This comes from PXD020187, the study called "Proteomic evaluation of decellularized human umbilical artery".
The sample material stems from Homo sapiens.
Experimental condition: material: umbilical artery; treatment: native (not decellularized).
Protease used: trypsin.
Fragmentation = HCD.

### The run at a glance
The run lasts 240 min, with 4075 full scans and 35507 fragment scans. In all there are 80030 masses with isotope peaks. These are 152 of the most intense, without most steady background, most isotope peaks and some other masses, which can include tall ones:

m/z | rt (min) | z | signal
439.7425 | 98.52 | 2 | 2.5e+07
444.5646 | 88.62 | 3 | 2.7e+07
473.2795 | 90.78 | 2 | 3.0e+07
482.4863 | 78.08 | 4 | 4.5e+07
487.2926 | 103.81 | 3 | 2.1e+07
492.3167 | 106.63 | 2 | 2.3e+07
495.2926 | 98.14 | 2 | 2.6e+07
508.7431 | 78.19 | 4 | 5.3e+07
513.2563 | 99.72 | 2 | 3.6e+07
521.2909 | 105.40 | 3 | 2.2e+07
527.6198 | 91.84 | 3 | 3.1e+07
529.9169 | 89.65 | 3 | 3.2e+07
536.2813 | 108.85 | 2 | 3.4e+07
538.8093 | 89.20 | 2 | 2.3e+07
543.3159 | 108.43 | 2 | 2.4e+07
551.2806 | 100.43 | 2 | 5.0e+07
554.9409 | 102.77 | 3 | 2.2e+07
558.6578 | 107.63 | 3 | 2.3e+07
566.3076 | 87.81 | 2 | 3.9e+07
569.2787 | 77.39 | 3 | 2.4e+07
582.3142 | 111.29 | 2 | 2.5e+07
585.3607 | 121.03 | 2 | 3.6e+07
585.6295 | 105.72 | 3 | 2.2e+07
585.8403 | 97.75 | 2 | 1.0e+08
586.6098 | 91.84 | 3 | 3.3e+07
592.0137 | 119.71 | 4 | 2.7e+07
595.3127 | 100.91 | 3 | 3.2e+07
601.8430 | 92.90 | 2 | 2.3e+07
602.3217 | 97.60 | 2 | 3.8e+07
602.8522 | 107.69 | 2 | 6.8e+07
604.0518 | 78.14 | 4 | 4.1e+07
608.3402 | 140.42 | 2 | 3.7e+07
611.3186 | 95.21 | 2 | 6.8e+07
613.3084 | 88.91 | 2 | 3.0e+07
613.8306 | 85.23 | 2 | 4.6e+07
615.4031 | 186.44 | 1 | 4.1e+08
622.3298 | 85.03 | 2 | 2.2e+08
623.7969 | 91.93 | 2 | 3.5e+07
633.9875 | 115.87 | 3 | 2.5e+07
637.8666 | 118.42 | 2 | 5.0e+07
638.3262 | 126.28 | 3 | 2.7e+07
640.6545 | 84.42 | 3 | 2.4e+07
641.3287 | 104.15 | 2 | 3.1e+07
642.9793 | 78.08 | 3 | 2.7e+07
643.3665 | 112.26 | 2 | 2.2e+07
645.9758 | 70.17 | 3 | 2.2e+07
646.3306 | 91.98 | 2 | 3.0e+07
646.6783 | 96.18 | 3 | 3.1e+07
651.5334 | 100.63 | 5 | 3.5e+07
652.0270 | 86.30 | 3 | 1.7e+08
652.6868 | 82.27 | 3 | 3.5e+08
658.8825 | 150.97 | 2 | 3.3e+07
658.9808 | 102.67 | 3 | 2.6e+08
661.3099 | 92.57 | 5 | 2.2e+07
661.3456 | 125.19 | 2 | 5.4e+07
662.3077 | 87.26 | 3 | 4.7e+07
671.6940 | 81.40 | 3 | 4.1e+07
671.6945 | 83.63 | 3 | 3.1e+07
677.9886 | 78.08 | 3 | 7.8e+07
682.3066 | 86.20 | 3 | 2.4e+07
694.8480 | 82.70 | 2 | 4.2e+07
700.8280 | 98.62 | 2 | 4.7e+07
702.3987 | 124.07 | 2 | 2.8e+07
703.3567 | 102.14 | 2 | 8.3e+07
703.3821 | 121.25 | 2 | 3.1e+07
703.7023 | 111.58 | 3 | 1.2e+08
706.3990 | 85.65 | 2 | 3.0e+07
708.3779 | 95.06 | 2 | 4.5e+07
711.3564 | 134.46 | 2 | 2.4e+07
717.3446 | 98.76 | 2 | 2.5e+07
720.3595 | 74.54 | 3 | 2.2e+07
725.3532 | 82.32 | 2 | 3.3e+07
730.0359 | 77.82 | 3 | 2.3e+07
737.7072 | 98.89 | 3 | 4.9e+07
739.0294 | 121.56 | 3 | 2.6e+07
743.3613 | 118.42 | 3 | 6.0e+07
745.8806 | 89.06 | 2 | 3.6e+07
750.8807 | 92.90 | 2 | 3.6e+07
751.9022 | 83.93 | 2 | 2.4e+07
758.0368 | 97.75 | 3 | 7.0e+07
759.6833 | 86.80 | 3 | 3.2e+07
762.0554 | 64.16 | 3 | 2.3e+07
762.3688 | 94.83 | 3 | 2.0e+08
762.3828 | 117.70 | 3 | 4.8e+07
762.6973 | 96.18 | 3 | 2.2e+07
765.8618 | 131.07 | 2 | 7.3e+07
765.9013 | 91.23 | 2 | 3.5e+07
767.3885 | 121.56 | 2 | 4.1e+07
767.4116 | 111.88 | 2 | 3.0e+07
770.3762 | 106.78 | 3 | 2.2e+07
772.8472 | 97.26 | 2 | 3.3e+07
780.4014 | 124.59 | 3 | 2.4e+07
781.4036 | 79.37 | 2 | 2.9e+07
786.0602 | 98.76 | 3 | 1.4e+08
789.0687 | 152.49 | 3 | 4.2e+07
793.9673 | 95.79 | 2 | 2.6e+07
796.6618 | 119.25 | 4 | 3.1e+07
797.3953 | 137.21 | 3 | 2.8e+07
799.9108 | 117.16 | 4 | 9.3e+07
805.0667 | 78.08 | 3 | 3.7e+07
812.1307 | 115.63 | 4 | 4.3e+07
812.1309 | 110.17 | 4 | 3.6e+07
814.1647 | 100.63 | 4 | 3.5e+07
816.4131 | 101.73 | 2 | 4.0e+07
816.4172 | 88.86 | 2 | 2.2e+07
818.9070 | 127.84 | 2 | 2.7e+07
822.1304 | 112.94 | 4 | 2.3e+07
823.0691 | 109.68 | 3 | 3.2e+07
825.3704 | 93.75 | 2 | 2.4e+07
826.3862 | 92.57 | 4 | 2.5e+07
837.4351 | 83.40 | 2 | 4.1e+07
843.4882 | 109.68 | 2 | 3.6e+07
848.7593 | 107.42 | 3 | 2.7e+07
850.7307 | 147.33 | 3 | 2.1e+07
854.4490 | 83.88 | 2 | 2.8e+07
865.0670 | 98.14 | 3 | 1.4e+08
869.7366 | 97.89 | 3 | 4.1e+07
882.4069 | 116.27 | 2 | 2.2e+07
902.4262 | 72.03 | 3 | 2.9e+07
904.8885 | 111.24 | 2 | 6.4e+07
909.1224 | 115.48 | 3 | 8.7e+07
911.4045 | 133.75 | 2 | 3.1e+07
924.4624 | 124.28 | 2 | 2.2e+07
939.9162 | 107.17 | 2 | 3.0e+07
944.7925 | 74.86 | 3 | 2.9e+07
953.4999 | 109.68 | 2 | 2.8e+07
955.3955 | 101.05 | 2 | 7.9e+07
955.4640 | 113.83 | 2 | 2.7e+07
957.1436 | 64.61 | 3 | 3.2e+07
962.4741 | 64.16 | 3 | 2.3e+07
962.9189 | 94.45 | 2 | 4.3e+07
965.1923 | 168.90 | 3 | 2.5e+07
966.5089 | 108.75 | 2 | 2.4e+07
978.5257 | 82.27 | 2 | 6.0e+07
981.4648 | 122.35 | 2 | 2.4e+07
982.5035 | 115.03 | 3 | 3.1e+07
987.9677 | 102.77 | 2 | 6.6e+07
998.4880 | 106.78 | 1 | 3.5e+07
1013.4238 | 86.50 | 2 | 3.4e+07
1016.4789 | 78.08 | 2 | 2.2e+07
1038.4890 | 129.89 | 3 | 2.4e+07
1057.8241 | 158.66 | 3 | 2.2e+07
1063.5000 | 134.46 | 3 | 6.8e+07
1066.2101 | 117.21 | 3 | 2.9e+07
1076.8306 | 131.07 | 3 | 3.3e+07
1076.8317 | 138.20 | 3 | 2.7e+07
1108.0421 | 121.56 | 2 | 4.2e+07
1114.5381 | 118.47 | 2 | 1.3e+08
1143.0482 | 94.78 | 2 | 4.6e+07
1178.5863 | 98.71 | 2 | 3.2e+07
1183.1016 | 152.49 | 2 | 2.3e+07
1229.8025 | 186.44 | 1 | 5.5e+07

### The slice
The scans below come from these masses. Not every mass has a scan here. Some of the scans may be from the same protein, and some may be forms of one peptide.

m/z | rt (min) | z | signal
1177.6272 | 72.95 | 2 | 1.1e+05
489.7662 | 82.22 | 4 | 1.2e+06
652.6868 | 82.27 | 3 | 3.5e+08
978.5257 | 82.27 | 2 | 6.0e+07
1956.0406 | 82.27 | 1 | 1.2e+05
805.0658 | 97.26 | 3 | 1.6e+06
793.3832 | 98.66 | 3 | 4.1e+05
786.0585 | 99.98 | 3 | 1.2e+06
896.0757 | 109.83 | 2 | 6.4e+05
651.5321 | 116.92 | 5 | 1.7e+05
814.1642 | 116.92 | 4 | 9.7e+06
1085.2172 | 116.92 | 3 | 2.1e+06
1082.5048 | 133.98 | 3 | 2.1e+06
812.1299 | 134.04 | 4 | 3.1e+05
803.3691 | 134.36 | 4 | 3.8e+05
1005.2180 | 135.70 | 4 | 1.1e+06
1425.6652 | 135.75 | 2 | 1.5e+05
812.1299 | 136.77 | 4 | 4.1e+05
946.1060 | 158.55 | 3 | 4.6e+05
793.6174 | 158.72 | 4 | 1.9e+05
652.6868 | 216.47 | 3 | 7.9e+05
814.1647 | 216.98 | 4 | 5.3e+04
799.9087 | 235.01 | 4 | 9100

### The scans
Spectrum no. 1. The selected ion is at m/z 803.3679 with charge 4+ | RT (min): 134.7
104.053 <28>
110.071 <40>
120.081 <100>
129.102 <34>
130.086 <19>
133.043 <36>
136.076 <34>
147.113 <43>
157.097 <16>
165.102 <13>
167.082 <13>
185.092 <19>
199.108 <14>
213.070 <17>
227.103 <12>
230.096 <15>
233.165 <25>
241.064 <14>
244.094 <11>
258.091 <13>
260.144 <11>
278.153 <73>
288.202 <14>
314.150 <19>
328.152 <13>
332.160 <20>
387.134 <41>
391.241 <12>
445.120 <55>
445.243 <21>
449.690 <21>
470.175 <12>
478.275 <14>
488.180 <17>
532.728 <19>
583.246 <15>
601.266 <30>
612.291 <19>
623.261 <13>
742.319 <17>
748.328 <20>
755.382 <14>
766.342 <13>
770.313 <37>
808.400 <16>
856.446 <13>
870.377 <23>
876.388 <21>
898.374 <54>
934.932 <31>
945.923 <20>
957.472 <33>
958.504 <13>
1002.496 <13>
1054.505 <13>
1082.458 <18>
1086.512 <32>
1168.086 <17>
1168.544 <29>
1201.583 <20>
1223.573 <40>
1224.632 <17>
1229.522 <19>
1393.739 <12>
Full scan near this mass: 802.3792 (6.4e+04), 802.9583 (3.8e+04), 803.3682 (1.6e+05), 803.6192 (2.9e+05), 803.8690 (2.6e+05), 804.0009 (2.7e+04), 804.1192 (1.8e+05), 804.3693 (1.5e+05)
Peak assignments: no ion series assigned
Peptide call: not identified

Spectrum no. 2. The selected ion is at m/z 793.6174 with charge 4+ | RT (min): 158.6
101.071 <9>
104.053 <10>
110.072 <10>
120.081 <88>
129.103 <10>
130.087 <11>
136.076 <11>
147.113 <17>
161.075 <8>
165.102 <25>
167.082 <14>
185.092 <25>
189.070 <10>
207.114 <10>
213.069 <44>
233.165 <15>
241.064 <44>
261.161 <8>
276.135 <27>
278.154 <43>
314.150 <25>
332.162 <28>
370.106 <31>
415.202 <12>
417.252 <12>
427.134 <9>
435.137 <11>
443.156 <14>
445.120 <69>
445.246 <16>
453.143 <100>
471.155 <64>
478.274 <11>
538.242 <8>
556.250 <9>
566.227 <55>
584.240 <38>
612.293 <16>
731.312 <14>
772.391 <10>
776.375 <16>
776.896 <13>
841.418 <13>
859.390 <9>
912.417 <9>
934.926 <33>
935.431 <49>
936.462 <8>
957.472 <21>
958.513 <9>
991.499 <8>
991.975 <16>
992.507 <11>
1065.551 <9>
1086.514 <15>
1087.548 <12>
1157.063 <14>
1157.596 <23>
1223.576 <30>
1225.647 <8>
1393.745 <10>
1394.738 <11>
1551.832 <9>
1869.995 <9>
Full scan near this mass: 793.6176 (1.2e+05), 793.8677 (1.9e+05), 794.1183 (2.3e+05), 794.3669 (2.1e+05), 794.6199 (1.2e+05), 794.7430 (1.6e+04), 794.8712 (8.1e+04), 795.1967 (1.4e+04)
Peak assignments: y1 at 147.113, y2 at 278.154, y4 at 478.274, y8 at 957.472, y9 at 1086.514, y10 at 1223.576, y10²⁺ at 612.293, y14²⁺ at 776.375, y17²⁺ at 934.926, y21²⁺ at 1157.063, b2 at 241.064, b3 at 370.106, b4 at 471.155, b5 at 584.240, b6 at 731.312, y1-H2O at 129.103, y1-NH3 at 130.087, b4-H2O at 453.143, b5-H2O at 566.227, a2 at 213.069, a4 at 443.156, int GM-CO at 161.075, int PS-H2O at 167.082, int PS at 185.092, int GM at 189.070, int LF-CO at 233.165, int LF at 261.161, int FQ at 276.135, int PSF-H2O at 314.150, int PSF at 332.162, int PSFI at 445.246, imm(Q) at 101.071, imm(M) at 104.053, imm(H) at 110.072, imm(F) at 120.081, imm(Y) at 136.076, y17²⁺ M+1 at 935.431
Peptide call: C(pyrocam)PETLFQPSFIGMESAGIHETTYNSIMK
Assignment confidence: fair
Protein: Actin, aortic smooth muscle (ACTA2, P62736) (or a close relative), if the peptide is right

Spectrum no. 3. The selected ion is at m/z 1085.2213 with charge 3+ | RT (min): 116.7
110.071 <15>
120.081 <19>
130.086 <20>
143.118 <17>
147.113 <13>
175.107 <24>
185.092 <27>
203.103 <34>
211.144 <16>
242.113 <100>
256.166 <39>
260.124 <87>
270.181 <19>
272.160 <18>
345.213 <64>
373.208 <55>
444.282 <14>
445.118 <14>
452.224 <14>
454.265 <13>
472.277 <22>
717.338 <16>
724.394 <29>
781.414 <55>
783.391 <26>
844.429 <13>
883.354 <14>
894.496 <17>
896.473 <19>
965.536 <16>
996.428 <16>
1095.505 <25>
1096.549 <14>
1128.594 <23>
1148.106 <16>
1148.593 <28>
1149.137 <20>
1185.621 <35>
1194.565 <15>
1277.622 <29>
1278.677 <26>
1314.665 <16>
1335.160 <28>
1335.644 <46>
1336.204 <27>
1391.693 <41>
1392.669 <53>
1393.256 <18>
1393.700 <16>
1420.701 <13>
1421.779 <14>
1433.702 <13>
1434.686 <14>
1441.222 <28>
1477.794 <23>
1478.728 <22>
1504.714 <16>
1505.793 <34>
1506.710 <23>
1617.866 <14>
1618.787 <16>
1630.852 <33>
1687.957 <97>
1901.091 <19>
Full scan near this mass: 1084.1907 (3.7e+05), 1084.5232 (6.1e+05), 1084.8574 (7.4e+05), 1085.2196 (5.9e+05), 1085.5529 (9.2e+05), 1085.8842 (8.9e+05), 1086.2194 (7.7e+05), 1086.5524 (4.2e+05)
Peak assignments: y6 at 781.414, y7 at 894.496, y8 at 965.536, y9 at 1128.594, y10 at 1185.621, y11 at 1314.665, y23²⁺ at 1277.622, y25²⁺ at 1391.693, y26²⁺ at 1441.222, b2 at 203.103, b3 at 260.124, b4 at 373.208, b5 at 472.277, b2-H2O at 185.092, b3-H2O at 242.113, b5-H2O at 454.265, b14-H2O at 1335.644, a2 at 175.107, a4 at 345.213, a5 at 444.282, int PI at 211.144, int GIV at 270.181, int TGI at 272.160, int VTHN at 452.224, imm(H) at 110.071
Peptide call: TTGIVLDSGDGVTHNVPIYEGYALPH(cam)AIMR
Assignment confidence: speculative
Protein: Actin, aortic smooth muscle (ACTA2, P62736) (or a close relative), if the peptide is right

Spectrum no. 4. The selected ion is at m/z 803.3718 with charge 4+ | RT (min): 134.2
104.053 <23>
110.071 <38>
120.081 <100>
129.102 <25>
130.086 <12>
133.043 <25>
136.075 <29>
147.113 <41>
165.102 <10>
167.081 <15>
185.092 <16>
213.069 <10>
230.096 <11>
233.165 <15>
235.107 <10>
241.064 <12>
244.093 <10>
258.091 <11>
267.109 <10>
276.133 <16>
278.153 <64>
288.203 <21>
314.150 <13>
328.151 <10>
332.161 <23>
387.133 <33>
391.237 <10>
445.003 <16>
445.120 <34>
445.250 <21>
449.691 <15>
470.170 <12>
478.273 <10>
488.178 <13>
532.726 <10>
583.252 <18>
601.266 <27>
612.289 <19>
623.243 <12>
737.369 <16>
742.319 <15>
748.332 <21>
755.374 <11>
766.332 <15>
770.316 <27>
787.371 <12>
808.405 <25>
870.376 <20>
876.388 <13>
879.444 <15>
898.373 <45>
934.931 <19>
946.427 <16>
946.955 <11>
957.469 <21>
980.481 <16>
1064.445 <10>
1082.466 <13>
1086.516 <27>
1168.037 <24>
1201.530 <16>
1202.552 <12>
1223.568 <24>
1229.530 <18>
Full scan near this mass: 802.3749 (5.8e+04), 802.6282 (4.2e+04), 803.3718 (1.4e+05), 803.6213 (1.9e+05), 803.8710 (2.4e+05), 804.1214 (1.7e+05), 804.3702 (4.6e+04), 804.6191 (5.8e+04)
Peak assignments: no ion series assigned
Peptide call: no peptide assigned

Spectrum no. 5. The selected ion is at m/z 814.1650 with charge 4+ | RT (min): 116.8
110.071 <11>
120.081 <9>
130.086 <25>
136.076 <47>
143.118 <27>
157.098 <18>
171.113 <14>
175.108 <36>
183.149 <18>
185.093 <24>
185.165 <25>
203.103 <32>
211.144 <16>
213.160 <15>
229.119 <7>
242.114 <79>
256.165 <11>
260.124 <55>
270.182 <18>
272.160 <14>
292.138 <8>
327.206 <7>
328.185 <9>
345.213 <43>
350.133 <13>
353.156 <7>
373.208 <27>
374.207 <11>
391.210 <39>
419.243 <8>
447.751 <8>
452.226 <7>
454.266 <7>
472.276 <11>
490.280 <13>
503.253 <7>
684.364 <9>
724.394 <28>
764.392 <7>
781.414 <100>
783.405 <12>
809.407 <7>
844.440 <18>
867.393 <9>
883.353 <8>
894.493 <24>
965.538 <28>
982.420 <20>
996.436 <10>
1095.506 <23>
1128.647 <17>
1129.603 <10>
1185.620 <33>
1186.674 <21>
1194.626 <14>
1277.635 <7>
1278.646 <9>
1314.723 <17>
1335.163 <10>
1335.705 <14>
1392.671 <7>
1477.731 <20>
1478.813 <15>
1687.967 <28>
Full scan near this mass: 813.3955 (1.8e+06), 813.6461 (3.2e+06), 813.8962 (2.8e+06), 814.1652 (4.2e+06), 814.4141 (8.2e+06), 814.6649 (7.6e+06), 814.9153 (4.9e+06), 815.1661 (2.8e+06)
Peak assignments: y3 at 419.243, y4 at 490.280, y5 at 684.364, y6 at 781.414, y6²⁺ at 391.210, y7 at 894.493, y7²⁺ at 447.751, y8 at 965.538, y10 at 1185.620, y12 at 1477.731, y23²⁺ at 1277.635, b2 at 203.103, b3 at 260.124, b4 at 373.208, b5 at 472.276, b9 at 844.440, y6-NH3 at 764.392, b2-H2O at 185.093, b3-H2O at 242.114, b5-H2O at 454.266, a2 at 175.108, a4 at 345.213, int GI-CO at 143.118, int GV at 157.098, int GI at 171.113, int PI-CO at 183.149, int IV-CO at 185.165, int PI at 211.144, int IV at 213.160, int LD at 229.119, int GIV at 270.182, int TGI at 272.160, int PH(cam) at 292.138, int VLD at 328.185, int YEG at 350.133, int THN at 353.156, int PIY at 374.207, int VTHN at 452.226, int PIYE at 503.253, imm(H) at 110.071, imm(Y) at 136.076
Peptide call: TTGIVLDSGDGVTHNVPIYEGYALPH(cam)AIMR
Assignment confidence: good
Protein: Actin, aortic smooth muscle (ACTA2, P62736) (or a close relative)

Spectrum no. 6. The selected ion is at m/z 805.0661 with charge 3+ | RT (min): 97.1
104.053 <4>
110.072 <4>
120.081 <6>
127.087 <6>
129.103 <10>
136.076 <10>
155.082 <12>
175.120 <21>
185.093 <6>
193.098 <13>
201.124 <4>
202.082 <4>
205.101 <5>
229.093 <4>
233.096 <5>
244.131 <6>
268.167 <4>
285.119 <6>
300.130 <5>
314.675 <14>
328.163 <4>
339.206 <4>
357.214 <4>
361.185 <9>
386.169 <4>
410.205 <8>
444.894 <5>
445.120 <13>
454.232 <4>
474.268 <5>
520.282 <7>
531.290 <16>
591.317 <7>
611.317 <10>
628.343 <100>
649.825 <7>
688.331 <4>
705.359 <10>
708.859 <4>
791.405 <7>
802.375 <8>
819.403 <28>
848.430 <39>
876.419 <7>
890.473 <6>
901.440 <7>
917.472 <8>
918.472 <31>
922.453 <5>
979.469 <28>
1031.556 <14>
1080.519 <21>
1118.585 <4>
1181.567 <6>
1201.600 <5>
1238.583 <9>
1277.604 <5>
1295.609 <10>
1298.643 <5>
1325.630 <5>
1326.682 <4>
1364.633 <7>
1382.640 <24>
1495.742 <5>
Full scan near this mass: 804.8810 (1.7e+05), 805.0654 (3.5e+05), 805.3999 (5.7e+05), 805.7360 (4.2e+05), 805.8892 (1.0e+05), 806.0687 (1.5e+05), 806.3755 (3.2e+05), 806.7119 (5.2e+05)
Peak assignments: y1 at 175.120, y3 at 361.185, y4 at 474.268, y5 at 531.290, y6 at 628.343, y6²⁺ at 314.675, y7 at 791.405, y8 at 979.469, y9 at 1080.519, y10 at 1181.567, y11 at 1238.583, y12 at 1295.609, y13 at 1382.640, b2 at 244.131, b3 at 357.214, b4 at 520.282, b5 at 591.317, b6 at 705.359, b7 at 819.403, b7²⁺ at 410.205, b8 at 918.472, b9 at 1031.556, b10 at 1118.585, y6-NH3 at 611.317, y12-H2O at 1277.604, y13-H2O at 1364.633, b3-H2O at 339.206, b6-NH3 at 688.331, b7-NH3 at 802.375, b8-NH3 at 901.440, b14-H2O²⁺ at 708.859, a8 at 890.473, int PG-CO at 127.087, int PG at 155.082, int LS at 201.124, int SGG at 202.082, int NN at 229.093, int PGI at 268.167, int ANN at 300.130, int NNV at 328.163, int PGIAD at 454.232, imm(M) at 104.053, imm(Y) at 136.076
Peptide call: KDLYANNVLSGGTTM(cam)YPGIADR
Assignment confidence: tentative
Protein: Actin, aortic smooth muscle (ACTA2, P62736) (or a close relative), if the peptide is right

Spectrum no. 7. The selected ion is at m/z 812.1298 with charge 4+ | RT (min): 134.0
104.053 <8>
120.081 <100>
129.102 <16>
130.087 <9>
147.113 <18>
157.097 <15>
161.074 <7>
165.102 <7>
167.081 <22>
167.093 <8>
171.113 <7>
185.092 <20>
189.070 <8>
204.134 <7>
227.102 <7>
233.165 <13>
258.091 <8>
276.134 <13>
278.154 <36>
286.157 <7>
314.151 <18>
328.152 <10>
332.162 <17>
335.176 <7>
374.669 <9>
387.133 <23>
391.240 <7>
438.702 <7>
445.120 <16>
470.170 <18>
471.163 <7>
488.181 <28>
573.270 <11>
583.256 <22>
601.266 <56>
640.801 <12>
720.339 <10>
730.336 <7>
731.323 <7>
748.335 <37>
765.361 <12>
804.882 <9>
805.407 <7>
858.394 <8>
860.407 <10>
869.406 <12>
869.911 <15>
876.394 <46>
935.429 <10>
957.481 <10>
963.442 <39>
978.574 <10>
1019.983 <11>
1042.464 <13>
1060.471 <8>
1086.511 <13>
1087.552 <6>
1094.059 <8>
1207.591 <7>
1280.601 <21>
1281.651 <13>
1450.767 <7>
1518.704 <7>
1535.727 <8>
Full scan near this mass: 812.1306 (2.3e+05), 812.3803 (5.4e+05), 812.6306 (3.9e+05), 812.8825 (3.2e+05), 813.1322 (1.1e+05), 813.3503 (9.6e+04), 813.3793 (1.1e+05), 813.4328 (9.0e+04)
Peak assignments: y1 at 147.113, y2 at 278.154, y3 at 391.240, y8 at 957.481, y9 at 1086.511, y10 at 1280.601, y10²⁺ at 640.801, y14²⁺ at 804.882, y15²⁺ at 869.406, y17²⁺ at 963.442, y18²⁺ at 1019.983, b2 at 258.091, b3 at 387.133, b4 at 488.181, b5 at 601.266, b6 at 748.335, b7 at 876.394, b9 at 1060.471, y1-H2O at 129.102, y1-NH3 at 130.087, y15-H2O²⁺ at 860.407, b4-H2O at 470.170, b5-H2O at 583.256, b9-H2O at 1042.464, a5 at 573.270, a6 at 720.339, int PS-CO at 157.097, int GM-CO at 161.074, int PS-H2O at 167.081, int IG at 171.113, int PS at 185.092, int GM at 189.070, int PE at 227.102, int FQ at 276.134, int PSF-H2O at 314.151, int PET at 328.152, int PSF at 332.162, imm(M) at 104.053, imm(F) at 120.081, y15²⁺ M+1 at 869.911
Peptide call: C(cam)PETLFQPSFIGMESAGIH(cam)ETTYNSIMK
Assignment confidence: good
Protein: Actin, aortic smooth muscle (ACTA2, P62736) (or a close relative)

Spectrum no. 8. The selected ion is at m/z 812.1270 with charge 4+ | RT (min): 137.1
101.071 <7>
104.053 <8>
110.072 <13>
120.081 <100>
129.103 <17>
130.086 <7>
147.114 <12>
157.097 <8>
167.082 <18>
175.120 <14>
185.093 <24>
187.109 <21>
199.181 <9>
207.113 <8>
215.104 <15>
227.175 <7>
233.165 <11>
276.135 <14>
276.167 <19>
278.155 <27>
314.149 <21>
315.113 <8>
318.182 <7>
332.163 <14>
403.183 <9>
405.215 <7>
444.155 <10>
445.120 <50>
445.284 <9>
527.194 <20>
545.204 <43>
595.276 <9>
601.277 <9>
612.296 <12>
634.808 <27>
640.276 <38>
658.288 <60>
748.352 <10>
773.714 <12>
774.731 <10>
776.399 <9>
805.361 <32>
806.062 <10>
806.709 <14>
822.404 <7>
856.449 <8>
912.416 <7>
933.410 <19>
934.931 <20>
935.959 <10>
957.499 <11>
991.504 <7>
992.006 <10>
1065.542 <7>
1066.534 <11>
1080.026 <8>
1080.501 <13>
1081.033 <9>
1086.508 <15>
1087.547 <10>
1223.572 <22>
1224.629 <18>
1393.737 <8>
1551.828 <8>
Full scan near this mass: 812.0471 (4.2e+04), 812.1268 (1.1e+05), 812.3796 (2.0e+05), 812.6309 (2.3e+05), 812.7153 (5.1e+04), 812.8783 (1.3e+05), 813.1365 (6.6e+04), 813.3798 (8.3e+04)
Peak assignments: y1 at 147.114, y2 at 278.155, y9 at 1086.508, y10 at 1223.572, y10²⁺ at 612.296, y17²⁺ at 934.931, b2 at 315.113, b3 at 444.155, b4 at 545.204, b5 at 658.288, b6 at 805.361, b7 at 933.410, b19²⁺ at 1080.501, y1-H2O at 129.103, y1-NH3 at 130.086, b4-H2O at 527.194, b5-H2O at 640.276, int PS-CO at 157.097, int PS-H2O at 167.082, int PS at 185.093, int FQ at 276.135, int PSF-H2O at 314.149, int FIG at 318.182, int PSF at 332.163, int SFIG at 405.215, imm(Q) at 101.071, imm(M) at 104.053, imm(H) at 110.072, imm(F) at 120.081
Peptide call: (cam)-C(cam)PETLFQPSFIGMESAGIHETTYNSIMK
Assignment confidence: tentative
Protein: Actin, aortic smooth muscle (ACTA2, P62736) (or a close relative), if the peptide is right

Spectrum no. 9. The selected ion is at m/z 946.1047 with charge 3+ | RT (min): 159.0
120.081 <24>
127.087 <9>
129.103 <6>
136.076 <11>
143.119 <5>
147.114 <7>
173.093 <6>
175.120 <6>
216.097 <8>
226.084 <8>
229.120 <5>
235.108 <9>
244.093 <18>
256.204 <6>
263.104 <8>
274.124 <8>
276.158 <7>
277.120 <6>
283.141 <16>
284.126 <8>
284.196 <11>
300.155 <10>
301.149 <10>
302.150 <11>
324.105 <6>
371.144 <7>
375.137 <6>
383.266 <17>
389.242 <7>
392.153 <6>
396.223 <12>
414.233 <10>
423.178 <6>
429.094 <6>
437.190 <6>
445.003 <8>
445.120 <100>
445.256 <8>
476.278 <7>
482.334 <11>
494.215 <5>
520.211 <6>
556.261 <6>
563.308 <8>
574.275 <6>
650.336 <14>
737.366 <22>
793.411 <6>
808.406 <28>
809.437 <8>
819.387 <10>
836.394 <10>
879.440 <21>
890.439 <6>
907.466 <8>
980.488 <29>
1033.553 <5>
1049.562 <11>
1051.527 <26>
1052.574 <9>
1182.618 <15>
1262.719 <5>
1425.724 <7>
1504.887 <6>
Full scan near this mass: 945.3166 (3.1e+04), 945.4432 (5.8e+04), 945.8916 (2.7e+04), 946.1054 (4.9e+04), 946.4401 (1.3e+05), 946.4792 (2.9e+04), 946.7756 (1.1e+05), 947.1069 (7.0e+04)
Peak assignments: y1 at 147.114, y2 at 276.158, y3 at 389.242, y4 at 476.278, y5 at 563.308, y6 at 650.336, y7 at 737.366, y8 at 808.406, y9 at 879.440, y10 at 980.488, y11 at 1051.527, b2 at 301.149, b3 at 414.233, b4 at 574.275, b6 at 836.394, y1-H2O at 129.103, b2-H2O at 283.141, b2-NH3 at 284.126, b3-H2O at 396.223, b4-H2O at 556.261, b6-NH3 at 819.387, int AT at 173.093, int EN-CO at 216.097, int EN-H2O at 226.084, int LD at 229.120, int DF-CO at 235.108, int EN at 244.093, int DF at 263.104, int LC(cam) at 274.124, int FE at 277.120, int VAL at 284.196, int ALD at 300.155, imm(F) at 120.081, imm(Y) at 136.076
Peptide call: (carb)-EKLC(cam)YVALDFENEMATAASSSSLEK
Assignment confidence: good
Protein: Actin, aortic smooth muscle (ACTA2, P62736) (or a close relative)

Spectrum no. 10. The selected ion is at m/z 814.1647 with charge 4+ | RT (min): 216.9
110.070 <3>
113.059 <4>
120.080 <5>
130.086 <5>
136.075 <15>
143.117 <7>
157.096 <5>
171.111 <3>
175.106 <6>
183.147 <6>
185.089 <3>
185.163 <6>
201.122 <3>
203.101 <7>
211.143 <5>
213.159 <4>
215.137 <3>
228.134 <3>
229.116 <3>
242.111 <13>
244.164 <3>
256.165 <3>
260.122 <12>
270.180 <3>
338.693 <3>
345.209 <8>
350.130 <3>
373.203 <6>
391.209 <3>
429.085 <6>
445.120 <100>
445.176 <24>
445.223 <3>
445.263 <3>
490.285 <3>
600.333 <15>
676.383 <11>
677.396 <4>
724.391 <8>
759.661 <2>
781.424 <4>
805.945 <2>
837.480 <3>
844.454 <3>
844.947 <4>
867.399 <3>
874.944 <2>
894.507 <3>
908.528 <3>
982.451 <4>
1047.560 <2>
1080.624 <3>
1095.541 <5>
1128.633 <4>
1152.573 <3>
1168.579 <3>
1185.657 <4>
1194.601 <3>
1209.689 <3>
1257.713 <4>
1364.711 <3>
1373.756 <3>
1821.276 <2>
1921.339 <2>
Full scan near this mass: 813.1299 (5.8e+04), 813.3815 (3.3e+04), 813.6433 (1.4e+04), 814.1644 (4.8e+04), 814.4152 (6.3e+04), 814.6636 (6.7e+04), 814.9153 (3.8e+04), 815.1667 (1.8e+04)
Peak assignments: y4 at 490.285, y6 at 724.391, y7 at 837.480, y8 at 908.528, b2 at 203.101, b3 at 260.122, b4 at 373.203, b9 at 844.454, b2-H2O at 185.089, b3-H2O at 242.111, a2 at 175.106, int GIV at 270.180, imm(H) at 110.070, imm(Y) at 136.075
Peptide call: TTGIVLDSGDGVTH(cam)NVPIYEGYALPHAIMR
Assignment confidence: speculative
Other candidates: TTGIVLDSGDGVTHNVPIYEGYALPH(cam)AIMR - speculative
The doubt is over which residue is modified.
Protein: Actin, aortic smooth muscle (ACTA2, P62736) (or a close relative), if the peptide is right

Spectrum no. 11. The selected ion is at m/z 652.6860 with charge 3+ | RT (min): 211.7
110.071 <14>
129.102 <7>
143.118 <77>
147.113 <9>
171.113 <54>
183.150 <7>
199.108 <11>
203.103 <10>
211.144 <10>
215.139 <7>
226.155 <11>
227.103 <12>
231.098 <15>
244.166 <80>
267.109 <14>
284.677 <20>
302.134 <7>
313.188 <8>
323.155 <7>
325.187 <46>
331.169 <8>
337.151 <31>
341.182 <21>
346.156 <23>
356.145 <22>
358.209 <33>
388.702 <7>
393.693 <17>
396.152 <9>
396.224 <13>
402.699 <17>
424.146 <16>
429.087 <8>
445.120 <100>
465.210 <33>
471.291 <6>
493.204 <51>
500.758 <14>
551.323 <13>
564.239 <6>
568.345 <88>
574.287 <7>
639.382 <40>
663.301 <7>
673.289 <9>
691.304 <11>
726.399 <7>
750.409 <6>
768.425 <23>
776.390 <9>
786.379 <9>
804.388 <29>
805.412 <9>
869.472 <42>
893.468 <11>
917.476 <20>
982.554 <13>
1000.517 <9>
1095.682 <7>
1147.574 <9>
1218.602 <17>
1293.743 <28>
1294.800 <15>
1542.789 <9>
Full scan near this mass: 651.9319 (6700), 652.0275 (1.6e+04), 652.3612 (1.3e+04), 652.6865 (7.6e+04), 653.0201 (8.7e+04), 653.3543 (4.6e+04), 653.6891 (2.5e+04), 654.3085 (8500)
Peak assignments: y1 at 147.113, y2 at 244.166, y3 at 358.209, y4 at 471.291, y5 at 568.345, y5²⁺ at 284.677, y6 at 639.382, y7 at 768.425, y8 at 869.472, y9 at 982.554, y12 at 1293.743, y16²⁺ at 893.468, b2 at 171.113, y1-H2O at 129.102, y2-H2O at 226.155, y3-NH3 at 341.182, y5-NH3 at 551.323, y7-H2O at 750.409, b6-H2O²⁺ at 323.155, a2 at 143.118, int PL-CO at 183.150, int PT at 199.108, int TE-CO at 203.103, int PL at 211.144, int TL at 215.139, int PE at 227.103, int TE at 231.098, int EH at 267.109, int TEA at 302.134, int PLN at 325.187, int PEE at 356.145, int EEH at 396.152, int APLN at 396.224, int EHPT at 465.210, int PEEH at 493.204, int PEEHPT at 691.304, imm(H) at 110.071
Peptide call: VAPEEHPTLLTEAPLNPK
Assignment confidence: firm
Protein: Actin, aortic smooth muscle (ACTA2, P62736) (or a close relative)

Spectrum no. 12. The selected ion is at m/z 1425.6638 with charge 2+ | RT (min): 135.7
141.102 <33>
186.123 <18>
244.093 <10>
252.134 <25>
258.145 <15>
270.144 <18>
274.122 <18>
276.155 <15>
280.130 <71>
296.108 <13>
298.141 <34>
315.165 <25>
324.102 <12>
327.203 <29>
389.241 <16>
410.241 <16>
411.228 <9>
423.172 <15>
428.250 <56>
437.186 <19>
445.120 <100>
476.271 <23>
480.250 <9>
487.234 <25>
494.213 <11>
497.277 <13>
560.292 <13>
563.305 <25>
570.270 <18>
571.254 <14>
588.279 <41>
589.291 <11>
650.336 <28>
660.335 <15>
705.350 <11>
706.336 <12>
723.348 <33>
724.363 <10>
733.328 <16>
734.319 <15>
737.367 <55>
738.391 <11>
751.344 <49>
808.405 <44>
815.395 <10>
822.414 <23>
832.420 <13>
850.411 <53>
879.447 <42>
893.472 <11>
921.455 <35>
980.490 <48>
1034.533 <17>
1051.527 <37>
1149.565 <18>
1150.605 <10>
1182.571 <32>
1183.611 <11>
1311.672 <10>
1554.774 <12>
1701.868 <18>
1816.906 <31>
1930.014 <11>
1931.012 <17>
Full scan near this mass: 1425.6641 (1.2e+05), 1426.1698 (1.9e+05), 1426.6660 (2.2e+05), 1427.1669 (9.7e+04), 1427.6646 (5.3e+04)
Compared with scan 9, this peptide measures about 14.02 Da heavier. The peaks in common include scan 9's y4, y5, y6, y7, y8, y9, y10 and y11. Shifted by that mass: scan 9's b2 to 315.165, b3 to 428.250, b6 to 850.411.
Peak assignments: y2 at 276.155, y3 at 389.241, y4 at 476.271, y5 at 563.305, y6 at 650.336, y7 at 737.367, y8 at 808.405, y9 at 879.447, y10 at 980.490, y11 at 1051.527, y12 at 1182.571, b2 at 315.165, b3 at 428.250, b4 at 588.279, b5 at 751.344, b6 at 850.411, b7 at 921.455, b8 at 1034.533, b9 at 1149.565, y2-H2O at 258.145, b2-NH3 at 298.141, b3-H2O at 410.241, b3-NH3 at 411.228, b4-H2O at 570.270, b4-NH3 at 571.254, b5-H2O at 733.328, b5-NH3 at 734.319, a5 at 723.348, a6 at 822.414, int EN at 244.093, int LC(cam) at 274.122, int C(cam)Y-CO at 296.108, int C(cam)Y at 324.102, int C(cam)YV at 423.172, int LC(cam)Y at 437.186
Peptide call: (cam)-EKLC(cam)YVALDFENEMATAASSSSLEK
Assignment confidence: fair
Protein: Actin, aortic smooth muscle (ACTA2, P62736) (or a close relative), if the peptide is right

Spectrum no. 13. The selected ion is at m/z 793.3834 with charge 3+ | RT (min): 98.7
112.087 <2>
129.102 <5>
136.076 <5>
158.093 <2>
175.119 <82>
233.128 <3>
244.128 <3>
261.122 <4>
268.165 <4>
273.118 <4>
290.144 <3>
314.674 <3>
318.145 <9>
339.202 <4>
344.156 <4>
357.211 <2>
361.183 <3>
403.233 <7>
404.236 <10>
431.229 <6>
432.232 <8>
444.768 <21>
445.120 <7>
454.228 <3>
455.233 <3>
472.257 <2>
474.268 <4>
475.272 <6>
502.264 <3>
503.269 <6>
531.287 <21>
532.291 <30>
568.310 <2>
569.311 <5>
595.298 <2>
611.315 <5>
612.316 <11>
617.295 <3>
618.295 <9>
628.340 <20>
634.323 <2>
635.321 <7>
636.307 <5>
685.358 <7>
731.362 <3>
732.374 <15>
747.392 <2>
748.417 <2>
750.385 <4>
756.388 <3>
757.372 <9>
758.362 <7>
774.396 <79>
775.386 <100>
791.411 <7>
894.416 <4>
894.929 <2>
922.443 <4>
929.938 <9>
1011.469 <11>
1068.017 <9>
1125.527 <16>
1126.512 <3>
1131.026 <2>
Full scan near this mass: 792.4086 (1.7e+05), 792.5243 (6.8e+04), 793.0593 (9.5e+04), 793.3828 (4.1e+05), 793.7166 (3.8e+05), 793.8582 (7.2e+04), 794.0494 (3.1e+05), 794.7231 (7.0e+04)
Peak assignments: no ion series assigned
Peptide call: unassigned

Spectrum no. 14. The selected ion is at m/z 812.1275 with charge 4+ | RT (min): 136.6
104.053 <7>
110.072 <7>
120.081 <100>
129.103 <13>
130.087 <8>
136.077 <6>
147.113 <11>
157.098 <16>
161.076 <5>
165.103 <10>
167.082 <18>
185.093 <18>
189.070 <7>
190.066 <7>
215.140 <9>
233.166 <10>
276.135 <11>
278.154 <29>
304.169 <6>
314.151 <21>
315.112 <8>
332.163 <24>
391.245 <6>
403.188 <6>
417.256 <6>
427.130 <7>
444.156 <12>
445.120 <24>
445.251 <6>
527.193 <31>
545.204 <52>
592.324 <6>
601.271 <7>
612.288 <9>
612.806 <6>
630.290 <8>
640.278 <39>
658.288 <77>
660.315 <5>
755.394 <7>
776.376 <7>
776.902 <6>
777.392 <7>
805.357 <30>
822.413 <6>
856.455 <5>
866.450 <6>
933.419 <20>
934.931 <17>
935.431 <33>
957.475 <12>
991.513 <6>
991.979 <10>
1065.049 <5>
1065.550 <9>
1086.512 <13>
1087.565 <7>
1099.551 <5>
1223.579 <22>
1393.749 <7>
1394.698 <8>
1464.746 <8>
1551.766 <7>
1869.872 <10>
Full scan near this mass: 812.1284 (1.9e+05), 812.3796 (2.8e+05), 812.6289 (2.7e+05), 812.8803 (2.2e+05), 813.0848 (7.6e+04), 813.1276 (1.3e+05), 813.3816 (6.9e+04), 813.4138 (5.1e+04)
Peak assignments: y1 at 147.113, y2 at 278.154, y3 at 391.245, y8 at 957.475, y9 at 1086.512, y10 at 1223.579, y10²⁺ at 612.288, y14 at 1551.766, y14²⁺ at 776.376, y17²⁺ at 934.931, b2 at 315.112, b3 at 444.156, b4 at 545.204, b5 at 658.288, b6 at 805.357, b7 at 933.419, y1-H2O at 129.103, y1-NH3 at 130.087, y11-NH3²⁺ at 660.315, b4-H2O at 527.193, b5-H2O at 640.278, a1 at 190.066, a5 at 630.290, int PS-CO at 157.098, int GM-CO at 161.076, int PS-H2O at 167.082, int PS at 185.093, int GM at 189.070, int TL at 215.140, int FQ at 276.135, int PSF-H2O at 314.151, int PSF at 332.163, imm(M) at 104.053, imm(H) at 110.072, imm(F) at 120.081, imm(Y) at 136.077, y17²⁺ M+1 at 935.431
Peptide call: (cam)-C(cam)PETLFQPSFIGMESAGIHETTYNSIMK
Assignment confidence: tentative
Protein: Actin, aortic smooth muscle (ACTA2, P62736) (or a close relative), if the peptide is right

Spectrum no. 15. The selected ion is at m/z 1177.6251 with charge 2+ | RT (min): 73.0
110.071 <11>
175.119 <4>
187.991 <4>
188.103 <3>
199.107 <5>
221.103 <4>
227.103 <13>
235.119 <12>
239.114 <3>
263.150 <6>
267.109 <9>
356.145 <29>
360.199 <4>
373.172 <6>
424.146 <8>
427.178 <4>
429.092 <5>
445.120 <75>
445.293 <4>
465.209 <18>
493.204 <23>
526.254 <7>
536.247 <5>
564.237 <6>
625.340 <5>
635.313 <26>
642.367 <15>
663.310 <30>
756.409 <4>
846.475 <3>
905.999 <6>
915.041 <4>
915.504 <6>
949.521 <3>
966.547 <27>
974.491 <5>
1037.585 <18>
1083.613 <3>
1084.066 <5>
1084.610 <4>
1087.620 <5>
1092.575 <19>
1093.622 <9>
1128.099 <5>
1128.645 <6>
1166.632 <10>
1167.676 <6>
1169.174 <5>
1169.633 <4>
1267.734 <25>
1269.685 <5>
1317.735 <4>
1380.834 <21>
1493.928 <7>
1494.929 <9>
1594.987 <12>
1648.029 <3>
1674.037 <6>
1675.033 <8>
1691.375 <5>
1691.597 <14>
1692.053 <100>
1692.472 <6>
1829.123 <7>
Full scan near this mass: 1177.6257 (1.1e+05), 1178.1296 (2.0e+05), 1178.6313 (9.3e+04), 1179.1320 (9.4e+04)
Compared with scan 11, the neutral mass is about 398.20 Da heavier. Moved by the same mass: that scan's y2 to 642.367 (y5 here), y3 to 756.409 (y6 here), y5 to 966.547 (y8 here), y6 to 1037.585 (y9 here), y7 to 1166.632 (y10 here).
Peak assignments: y1 at 175.119, y3 at 360.199, y5 at 642.367, y6 at 756.409, y8 at 966.547, y9 at 1037.585, y10 at 1166.632, y15²⁺ at 846.475, y19²⁺ at 1092.575, y20²⁺ at 1128.099, b5 at 526.254, b6 at 663.310, b9 at 974.491, y5-NH3 at 625.340, y8-NH3 at 949.521, y16-H2O²⁺ at 905.999, y19-NH3²⁺ at 1084.066, a6 at 635.313, int PEE at 356.145, int EHPT at 465.209, int PEEH at 493.204, imm(H) at 110.071
Peptide call: VAPEEHPTLLTEAPLNPK(cam)ANR
Assignment confidence: fair
Protein: Actin, aortic smooth muscle (ACTA2, P62736) (or a close relative), if the peptide is right

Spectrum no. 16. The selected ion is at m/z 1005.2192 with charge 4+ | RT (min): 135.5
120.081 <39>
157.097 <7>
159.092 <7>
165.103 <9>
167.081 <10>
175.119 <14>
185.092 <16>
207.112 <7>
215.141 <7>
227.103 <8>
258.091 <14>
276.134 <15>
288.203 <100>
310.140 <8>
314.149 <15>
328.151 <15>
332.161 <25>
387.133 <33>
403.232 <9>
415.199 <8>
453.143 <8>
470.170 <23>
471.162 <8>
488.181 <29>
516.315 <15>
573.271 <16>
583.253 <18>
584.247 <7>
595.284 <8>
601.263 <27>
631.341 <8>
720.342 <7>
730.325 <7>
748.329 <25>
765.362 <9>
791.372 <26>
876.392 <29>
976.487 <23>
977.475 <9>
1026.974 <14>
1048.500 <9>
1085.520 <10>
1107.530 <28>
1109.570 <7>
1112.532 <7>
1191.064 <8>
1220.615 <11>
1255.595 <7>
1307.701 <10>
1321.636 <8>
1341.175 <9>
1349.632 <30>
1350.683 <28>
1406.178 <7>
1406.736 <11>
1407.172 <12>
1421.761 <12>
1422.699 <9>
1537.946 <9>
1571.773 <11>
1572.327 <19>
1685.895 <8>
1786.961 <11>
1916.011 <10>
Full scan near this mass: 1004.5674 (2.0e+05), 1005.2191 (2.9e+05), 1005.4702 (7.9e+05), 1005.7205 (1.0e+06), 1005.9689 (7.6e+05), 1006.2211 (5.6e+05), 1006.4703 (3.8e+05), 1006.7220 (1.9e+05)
Compared with scan 7, this peptide measures about 772.36 Da heavier. The peaks in common include that scan's b2, b3, b4, b5, b6 and b7. Shifted by that mass, divided by the ion's charge: that scan's y10²⁺ to 1026.974 (y16²⁺ here), y14²⁺ to 1191.064 (y20²⁺ here), y15²⁺ to 1255.595 (y21²⁺ here).
Peak assignments: y1 at 175.119, y2 at 288.203, y3 at 403.232, y4 at 516.315, y5 at 631.341, y6 at 791.372, y7 at 976.487, y8 at 1107.530, y9 at 1220.615, y16²⁺ at 1026.974, y19³⁺ at 765.362, y20²⁺ at 1191.064, y21²⁺ at 1255.595, b2 at 258.091, b3 at 387.133, b4 at 488.181, b5 at 601.263, b6 at 748.329, b7 at 876.392, b4-H2O at 470.170, b5-H2O at 583.253, b6-H2O at 730.325, a5 at 573.271, a6 at 720.342, int PS-CO at 157.097, int PS-H2O at 167.081, int PS at 185.092, int TL at 215.141, int PE at 227.103, int FQ at 276.134, int PET-H2O at 310.140, int PSF-H2O at 314.149, int PET at 328.151, int PSF at 332.161, imm(F) at 120.081
Peptide call: C(cam)PETLFQPSFIGMESAGIHETTYNSIMK(cam)C(cam)DIDIR
Assignment confidence: good
Protein: Actin, aortic smooth muscle (ACTA2, P62736) (or a close relative)

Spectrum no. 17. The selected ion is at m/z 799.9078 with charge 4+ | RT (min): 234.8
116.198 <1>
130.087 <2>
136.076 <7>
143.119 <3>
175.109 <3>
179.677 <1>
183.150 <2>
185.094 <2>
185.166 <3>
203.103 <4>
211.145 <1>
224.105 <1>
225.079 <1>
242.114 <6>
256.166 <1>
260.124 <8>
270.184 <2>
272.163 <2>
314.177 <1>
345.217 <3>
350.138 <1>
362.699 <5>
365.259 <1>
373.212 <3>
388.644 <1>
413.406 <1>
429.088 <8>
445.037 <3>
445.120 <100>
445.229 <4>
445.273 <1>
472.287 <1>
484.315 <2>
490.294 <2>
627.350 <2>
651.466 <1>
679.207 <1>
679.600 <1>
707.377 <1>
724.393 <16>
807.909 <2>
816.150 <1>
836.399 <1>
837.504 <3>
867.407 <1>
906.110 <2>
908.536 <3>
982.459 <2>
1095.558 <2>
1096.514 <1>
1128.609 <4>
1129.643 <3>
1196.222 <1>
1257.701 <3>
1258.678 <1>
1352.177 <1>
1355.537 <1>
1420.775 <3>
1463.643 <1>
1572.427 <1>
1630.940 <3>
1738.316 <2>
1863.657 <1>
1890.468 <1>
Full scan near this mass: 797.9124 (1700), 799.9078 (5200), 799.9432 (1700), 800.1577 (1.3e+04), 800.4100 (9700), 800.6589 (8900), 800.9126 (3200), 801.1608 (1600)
Against scan 5, the neutral mass is about 57.03 Da lighter. Recurring here: that scan's b2, b3, b4 and b5. Shifted by that mass, divided by the ion's charge: that scan's y5 to 627.350, y6 to 724.393, y6²⁺ to 362.699, y10 to 1128.609.
Peak assignments: y5 at 627.350, y5²⁺ at 314.177, y6 at 724.393, y6²⁺ at 362.699, y8 at 908.536, y10 at 1128.609, b2 at 203.103, b3 at 260.124, b4 at 373.212, b5 at 472.287, y6-NH3 at 707.377, b2-H2O at 185.094, b3-H2O at 242.114, a2 at 175.109, a4 at 345.217, int GIV at 270.184, int TGI at 272.163, int YEG at 350.138, imm(Y) at 136.076
Peptide call: TTGIVLDSGDGVTHNVPIYEGYALPHAIMR
Assignment confidence: tentative
Protein: Actin, aortic smooth muscle (ACTA2, P62736) (or a close relative), if the peptide is right

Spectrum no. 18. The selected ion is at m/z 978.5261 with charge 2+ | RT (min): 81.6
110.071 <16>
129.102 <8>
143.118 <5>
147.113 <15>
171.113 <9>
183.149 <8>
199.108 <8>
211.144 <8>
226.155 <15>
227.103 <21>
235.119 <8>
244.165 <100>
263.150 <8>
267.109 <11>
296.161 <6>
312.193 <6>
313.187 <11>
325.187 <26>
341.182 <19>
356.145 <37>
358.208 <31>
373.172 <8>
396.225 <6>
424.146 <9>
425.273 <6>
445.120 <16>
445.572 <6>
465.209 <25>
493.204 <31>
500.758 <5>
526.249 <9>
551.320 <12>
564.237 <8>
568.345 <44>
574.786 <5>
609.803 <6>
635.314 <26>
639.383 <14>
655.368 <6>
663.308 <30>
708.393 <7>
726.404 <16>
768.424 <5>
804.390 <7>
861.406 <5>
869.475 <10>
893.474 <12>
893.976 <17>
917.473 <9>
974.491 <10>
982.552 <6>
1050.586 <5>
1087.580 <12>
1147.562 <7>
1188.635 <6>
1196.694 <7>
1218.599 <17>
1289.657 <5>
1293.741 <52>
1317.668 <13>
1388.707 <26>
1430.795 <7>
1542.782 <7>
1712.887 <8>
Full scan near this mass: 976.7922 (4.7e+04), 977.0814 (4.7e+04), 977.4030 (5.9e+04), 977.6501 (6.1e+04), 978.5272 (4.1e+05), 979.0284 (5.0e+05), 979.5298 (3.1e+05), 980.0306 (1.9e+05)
The same neutral mass as scan 11, at another charge, but 130 min earlier. Recurring here: that scan's y3, y5, y6, y7, y8, y9, y12 and y16²⁺.
Peak assignments: y1 at 147.113, y2 at 244.165, y3 at 358.208, y5 at 568.345, y6 at 639.383, y7 at 768.424, y8 at 869.475, y9 at 982.552, y11 at 1196.694, y12 at 1293.741, y13 at 1430.795, y16²⁺ at 893.474, b2 at 171.113, b5 at 526.249, b6 at 663.308, b8 at 861.406, b9 at 974.491, b10 at 1087.580, b11 at 1188.635, b12 at 1317.668, b13 at 1388.707, b16 at 1712.887, y1-H2O at 129.102, y2-H2O at 226.155, y3-NH3 at 341.182, y5-NH3 at 551.320, a2 at 143.118, a6 at 635.314, int PL-CO at 183.149, int PT at 199.108, int PL at 211.144, int PE at 227.103, int HP at 235.119, int EH at 267.109, int PTL at 312.193, int PLN at 325.187, int PEE at 356.145, int APLN at 396.225, int PTLL at 425.273, int EHPT at 465.209, int PEEH at 493.204, int PTLLTE at 655.368, imm(H) at 110.071, y16²⁺ M+1 at 893.976
Peptide call: VAPEEHPTLLTEAPLNPK
Assignment confidence: firm
Protein: Actin, aortic smooth muscle (ACTA2, P62736) (or a close relative)

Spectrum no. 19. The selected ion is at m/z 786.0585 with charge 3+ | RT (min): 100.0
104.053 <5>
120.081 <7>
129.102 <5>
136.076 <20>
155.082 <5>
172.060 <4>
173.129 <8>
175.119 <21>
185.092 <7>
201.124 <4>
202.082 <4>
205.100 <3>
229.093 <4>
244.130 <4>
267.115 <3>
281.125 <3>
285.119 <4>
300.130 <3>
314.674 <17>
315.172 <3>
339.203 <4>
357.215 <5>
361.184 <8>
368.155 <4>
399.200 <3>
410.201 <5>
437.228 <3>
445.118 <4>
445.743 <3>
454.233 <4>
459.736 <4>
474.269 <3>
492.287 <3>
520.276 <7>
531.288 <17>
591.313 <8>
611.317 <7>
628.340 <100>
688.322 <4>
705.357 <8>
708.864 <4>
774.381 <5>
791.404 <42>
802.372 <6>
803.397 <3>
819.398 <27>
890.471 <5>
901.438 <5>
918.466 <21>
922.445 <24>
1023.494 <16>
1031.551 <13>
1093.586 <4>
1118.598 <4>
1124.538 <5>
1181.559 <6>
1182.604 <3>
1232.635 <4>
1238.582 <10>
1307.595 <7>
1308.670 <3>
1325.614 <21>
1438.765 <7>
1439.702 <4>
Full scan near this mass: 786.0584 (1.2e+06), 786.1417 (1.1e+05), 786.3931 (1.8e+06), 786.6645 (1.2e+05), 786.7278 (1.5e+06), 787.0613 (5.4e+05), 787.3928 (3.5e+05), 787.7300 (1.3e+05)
Peak assignments: y1 at 175.119, y3 at 361.184, y4 at 474.269, y5 at 531.288, y6 at 628.340, y6²⁺ at 314.674, y7 at 791.404, y8 at 922.445, y9 at 1023.494, y10 at 1124.538, y11 at 1181.559, y12 at 1238.582, y13 at 1325.614, b2 at 244.130, b3 at 357.215, b4 at 520.276, b5 at 591.313, b6 at 705.357, b7 at 819.398, b7²⁺ at 410.201, b8 at 918.466, b8²⁺ at 459.736, b9 at 1031.551, b12 at 1232.635, y6-NH3 at 611.317, y7-NH3 at 774.381, y13-H2O at 1307.595, b3-H2O at 339.203, b7-NH3 at 802.372, b8-NH3 at 901.438, b14-H2O²⁺ at 708.864, a8 at 890.471, int PG at 155.082, int LS-CO at 173.129, int LS at 201.124, int SGG at 202.082, int NN at 229.093, int ANN at 300.130, int ANNV at 399.200, int PGIAD at 454.233, imm(M) at 104.053, imm(Y) at 136.076
Peptide call: KDLYANNVLSGGTTMYPGIADR
Assignment confidence: firm
Protein: Actin, aortic smooth muscle (ACTA2, P62736) (or a close relative)

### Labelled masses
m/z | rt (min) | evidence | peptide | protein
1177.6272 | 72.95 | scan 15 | VAPEEHPTLLTEAPLNPK(cam)ANR (uncertain) | ACTA2 (or a close relative), if the peptide is right
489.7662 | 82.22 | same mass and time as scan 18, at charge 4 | VAPEEHPTLLTEAPLNPK | ACTA2 (or a close relative)
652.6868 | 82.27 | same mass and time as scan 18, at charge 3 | VAPEEHPTLLTEAPLNPK | ACTA2 (or a close relative)
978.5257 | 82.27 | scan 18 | VAPEEHPTLLTEAPLNPK | ACTA2 (or a close relative)
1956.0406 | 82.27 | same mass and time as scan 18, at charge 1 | VAPEEHPTLLTEAPLNPK | ACTA2 (or a close relative)
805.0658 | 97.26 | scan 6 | KDLYANNVLSGGTTM(cam)YPGIADR (uncertain) | ACTA2 (or a close relative), if the peptide is right
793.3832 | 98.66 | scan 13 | unassigned | -
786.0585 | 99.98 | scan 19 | KDLYANNVLSGGTTMYPGIADR | ACTA2 (or a close relative)
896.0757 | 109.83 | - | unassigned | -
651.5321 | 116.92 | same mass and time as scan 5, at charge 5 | TTGIVLDSGDGVTHNVPIYEGYALPH(cam)AIMR | ACTA2 (or a close relative)
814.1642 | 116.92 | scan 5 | TTGIVLDSGDGVTHNVPIYEGYALPH(cam)AIMR | ACTA2 (or a close relative)
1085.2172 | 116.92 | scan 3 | TTGIVLDSGDGVTHNVPIYEGYALPH(cam)AIMR (only a guess) | ACTA2 (or a close relative), if the peptide is right
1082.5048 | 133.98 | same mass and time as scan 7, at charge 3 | C(cam)PETLFQPSFIGMESAGIH(cam)ETTYNSIMK | ACTA2 (or a close relative)
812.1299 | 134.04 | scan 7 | C(cam)PETLFQPSFIGMESAGIH(cam)ETTYNSIMK | ACTA2 (or a close relative)
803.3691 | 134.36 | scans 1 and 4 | unassigned | -
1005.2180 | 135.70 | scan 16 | C(cam)PETLFQPSFIGMESAGIHETTYNSIMK(cam)C(cam)DIDIR | ACTA2 (or a close relative)
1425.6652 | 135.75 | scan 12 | (cam)-EKLC(cam)YVALDFENEMATAASSSSLEK (uncertain) | ACTA2 (or a close relative), if the peptide is right
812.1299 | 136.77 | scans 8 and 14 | (cam)-C(cam)PETLFQPSFIGMESAGIHETTYNSIMK (only a guess) | ACTA2 (or a close relative), if the peptide is right
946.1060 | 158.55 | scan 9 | (carb)-EKLC(cam)YVALDFENEMATAASSSSLEK | ACTA2 (or a close relative)
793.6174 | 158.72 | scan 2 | C(pyrocam)PETLFQPSFIGMESAGIHETTYNSIMK (uncertain) | ACTA2 (or a close relative), if the peptide is right
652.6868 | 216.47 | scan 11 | VAPEEHPTLLTEAPLNPK | ACTA2 (or a close relative)
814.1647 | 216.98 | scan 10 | TTGIVLDSGDGVTH(cam)NVPIYEGYALPHAIMR (only a guess) | ACTA2 (or a close relative), if the peptide is right
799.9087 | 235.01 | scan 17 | TTGIVLDSGDGVTHNVPIYEGYALPHAIMR (uncertain) | ACTA2 (or a close relative), if the peptide is right

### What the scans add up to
- Scans 5, 7, 9, 11, 16, 18 and 19: 6 peptides of Actin, aortic smooth muscle (ACTA2, P62736). These scans cover residues 98-115, 150-179, 216-240 and 259-314 of its 377 residues. Each could also come from a close relative. Scans 2, 3, 6, 8, 10, 12, 14, 15 and 17 may belong here too.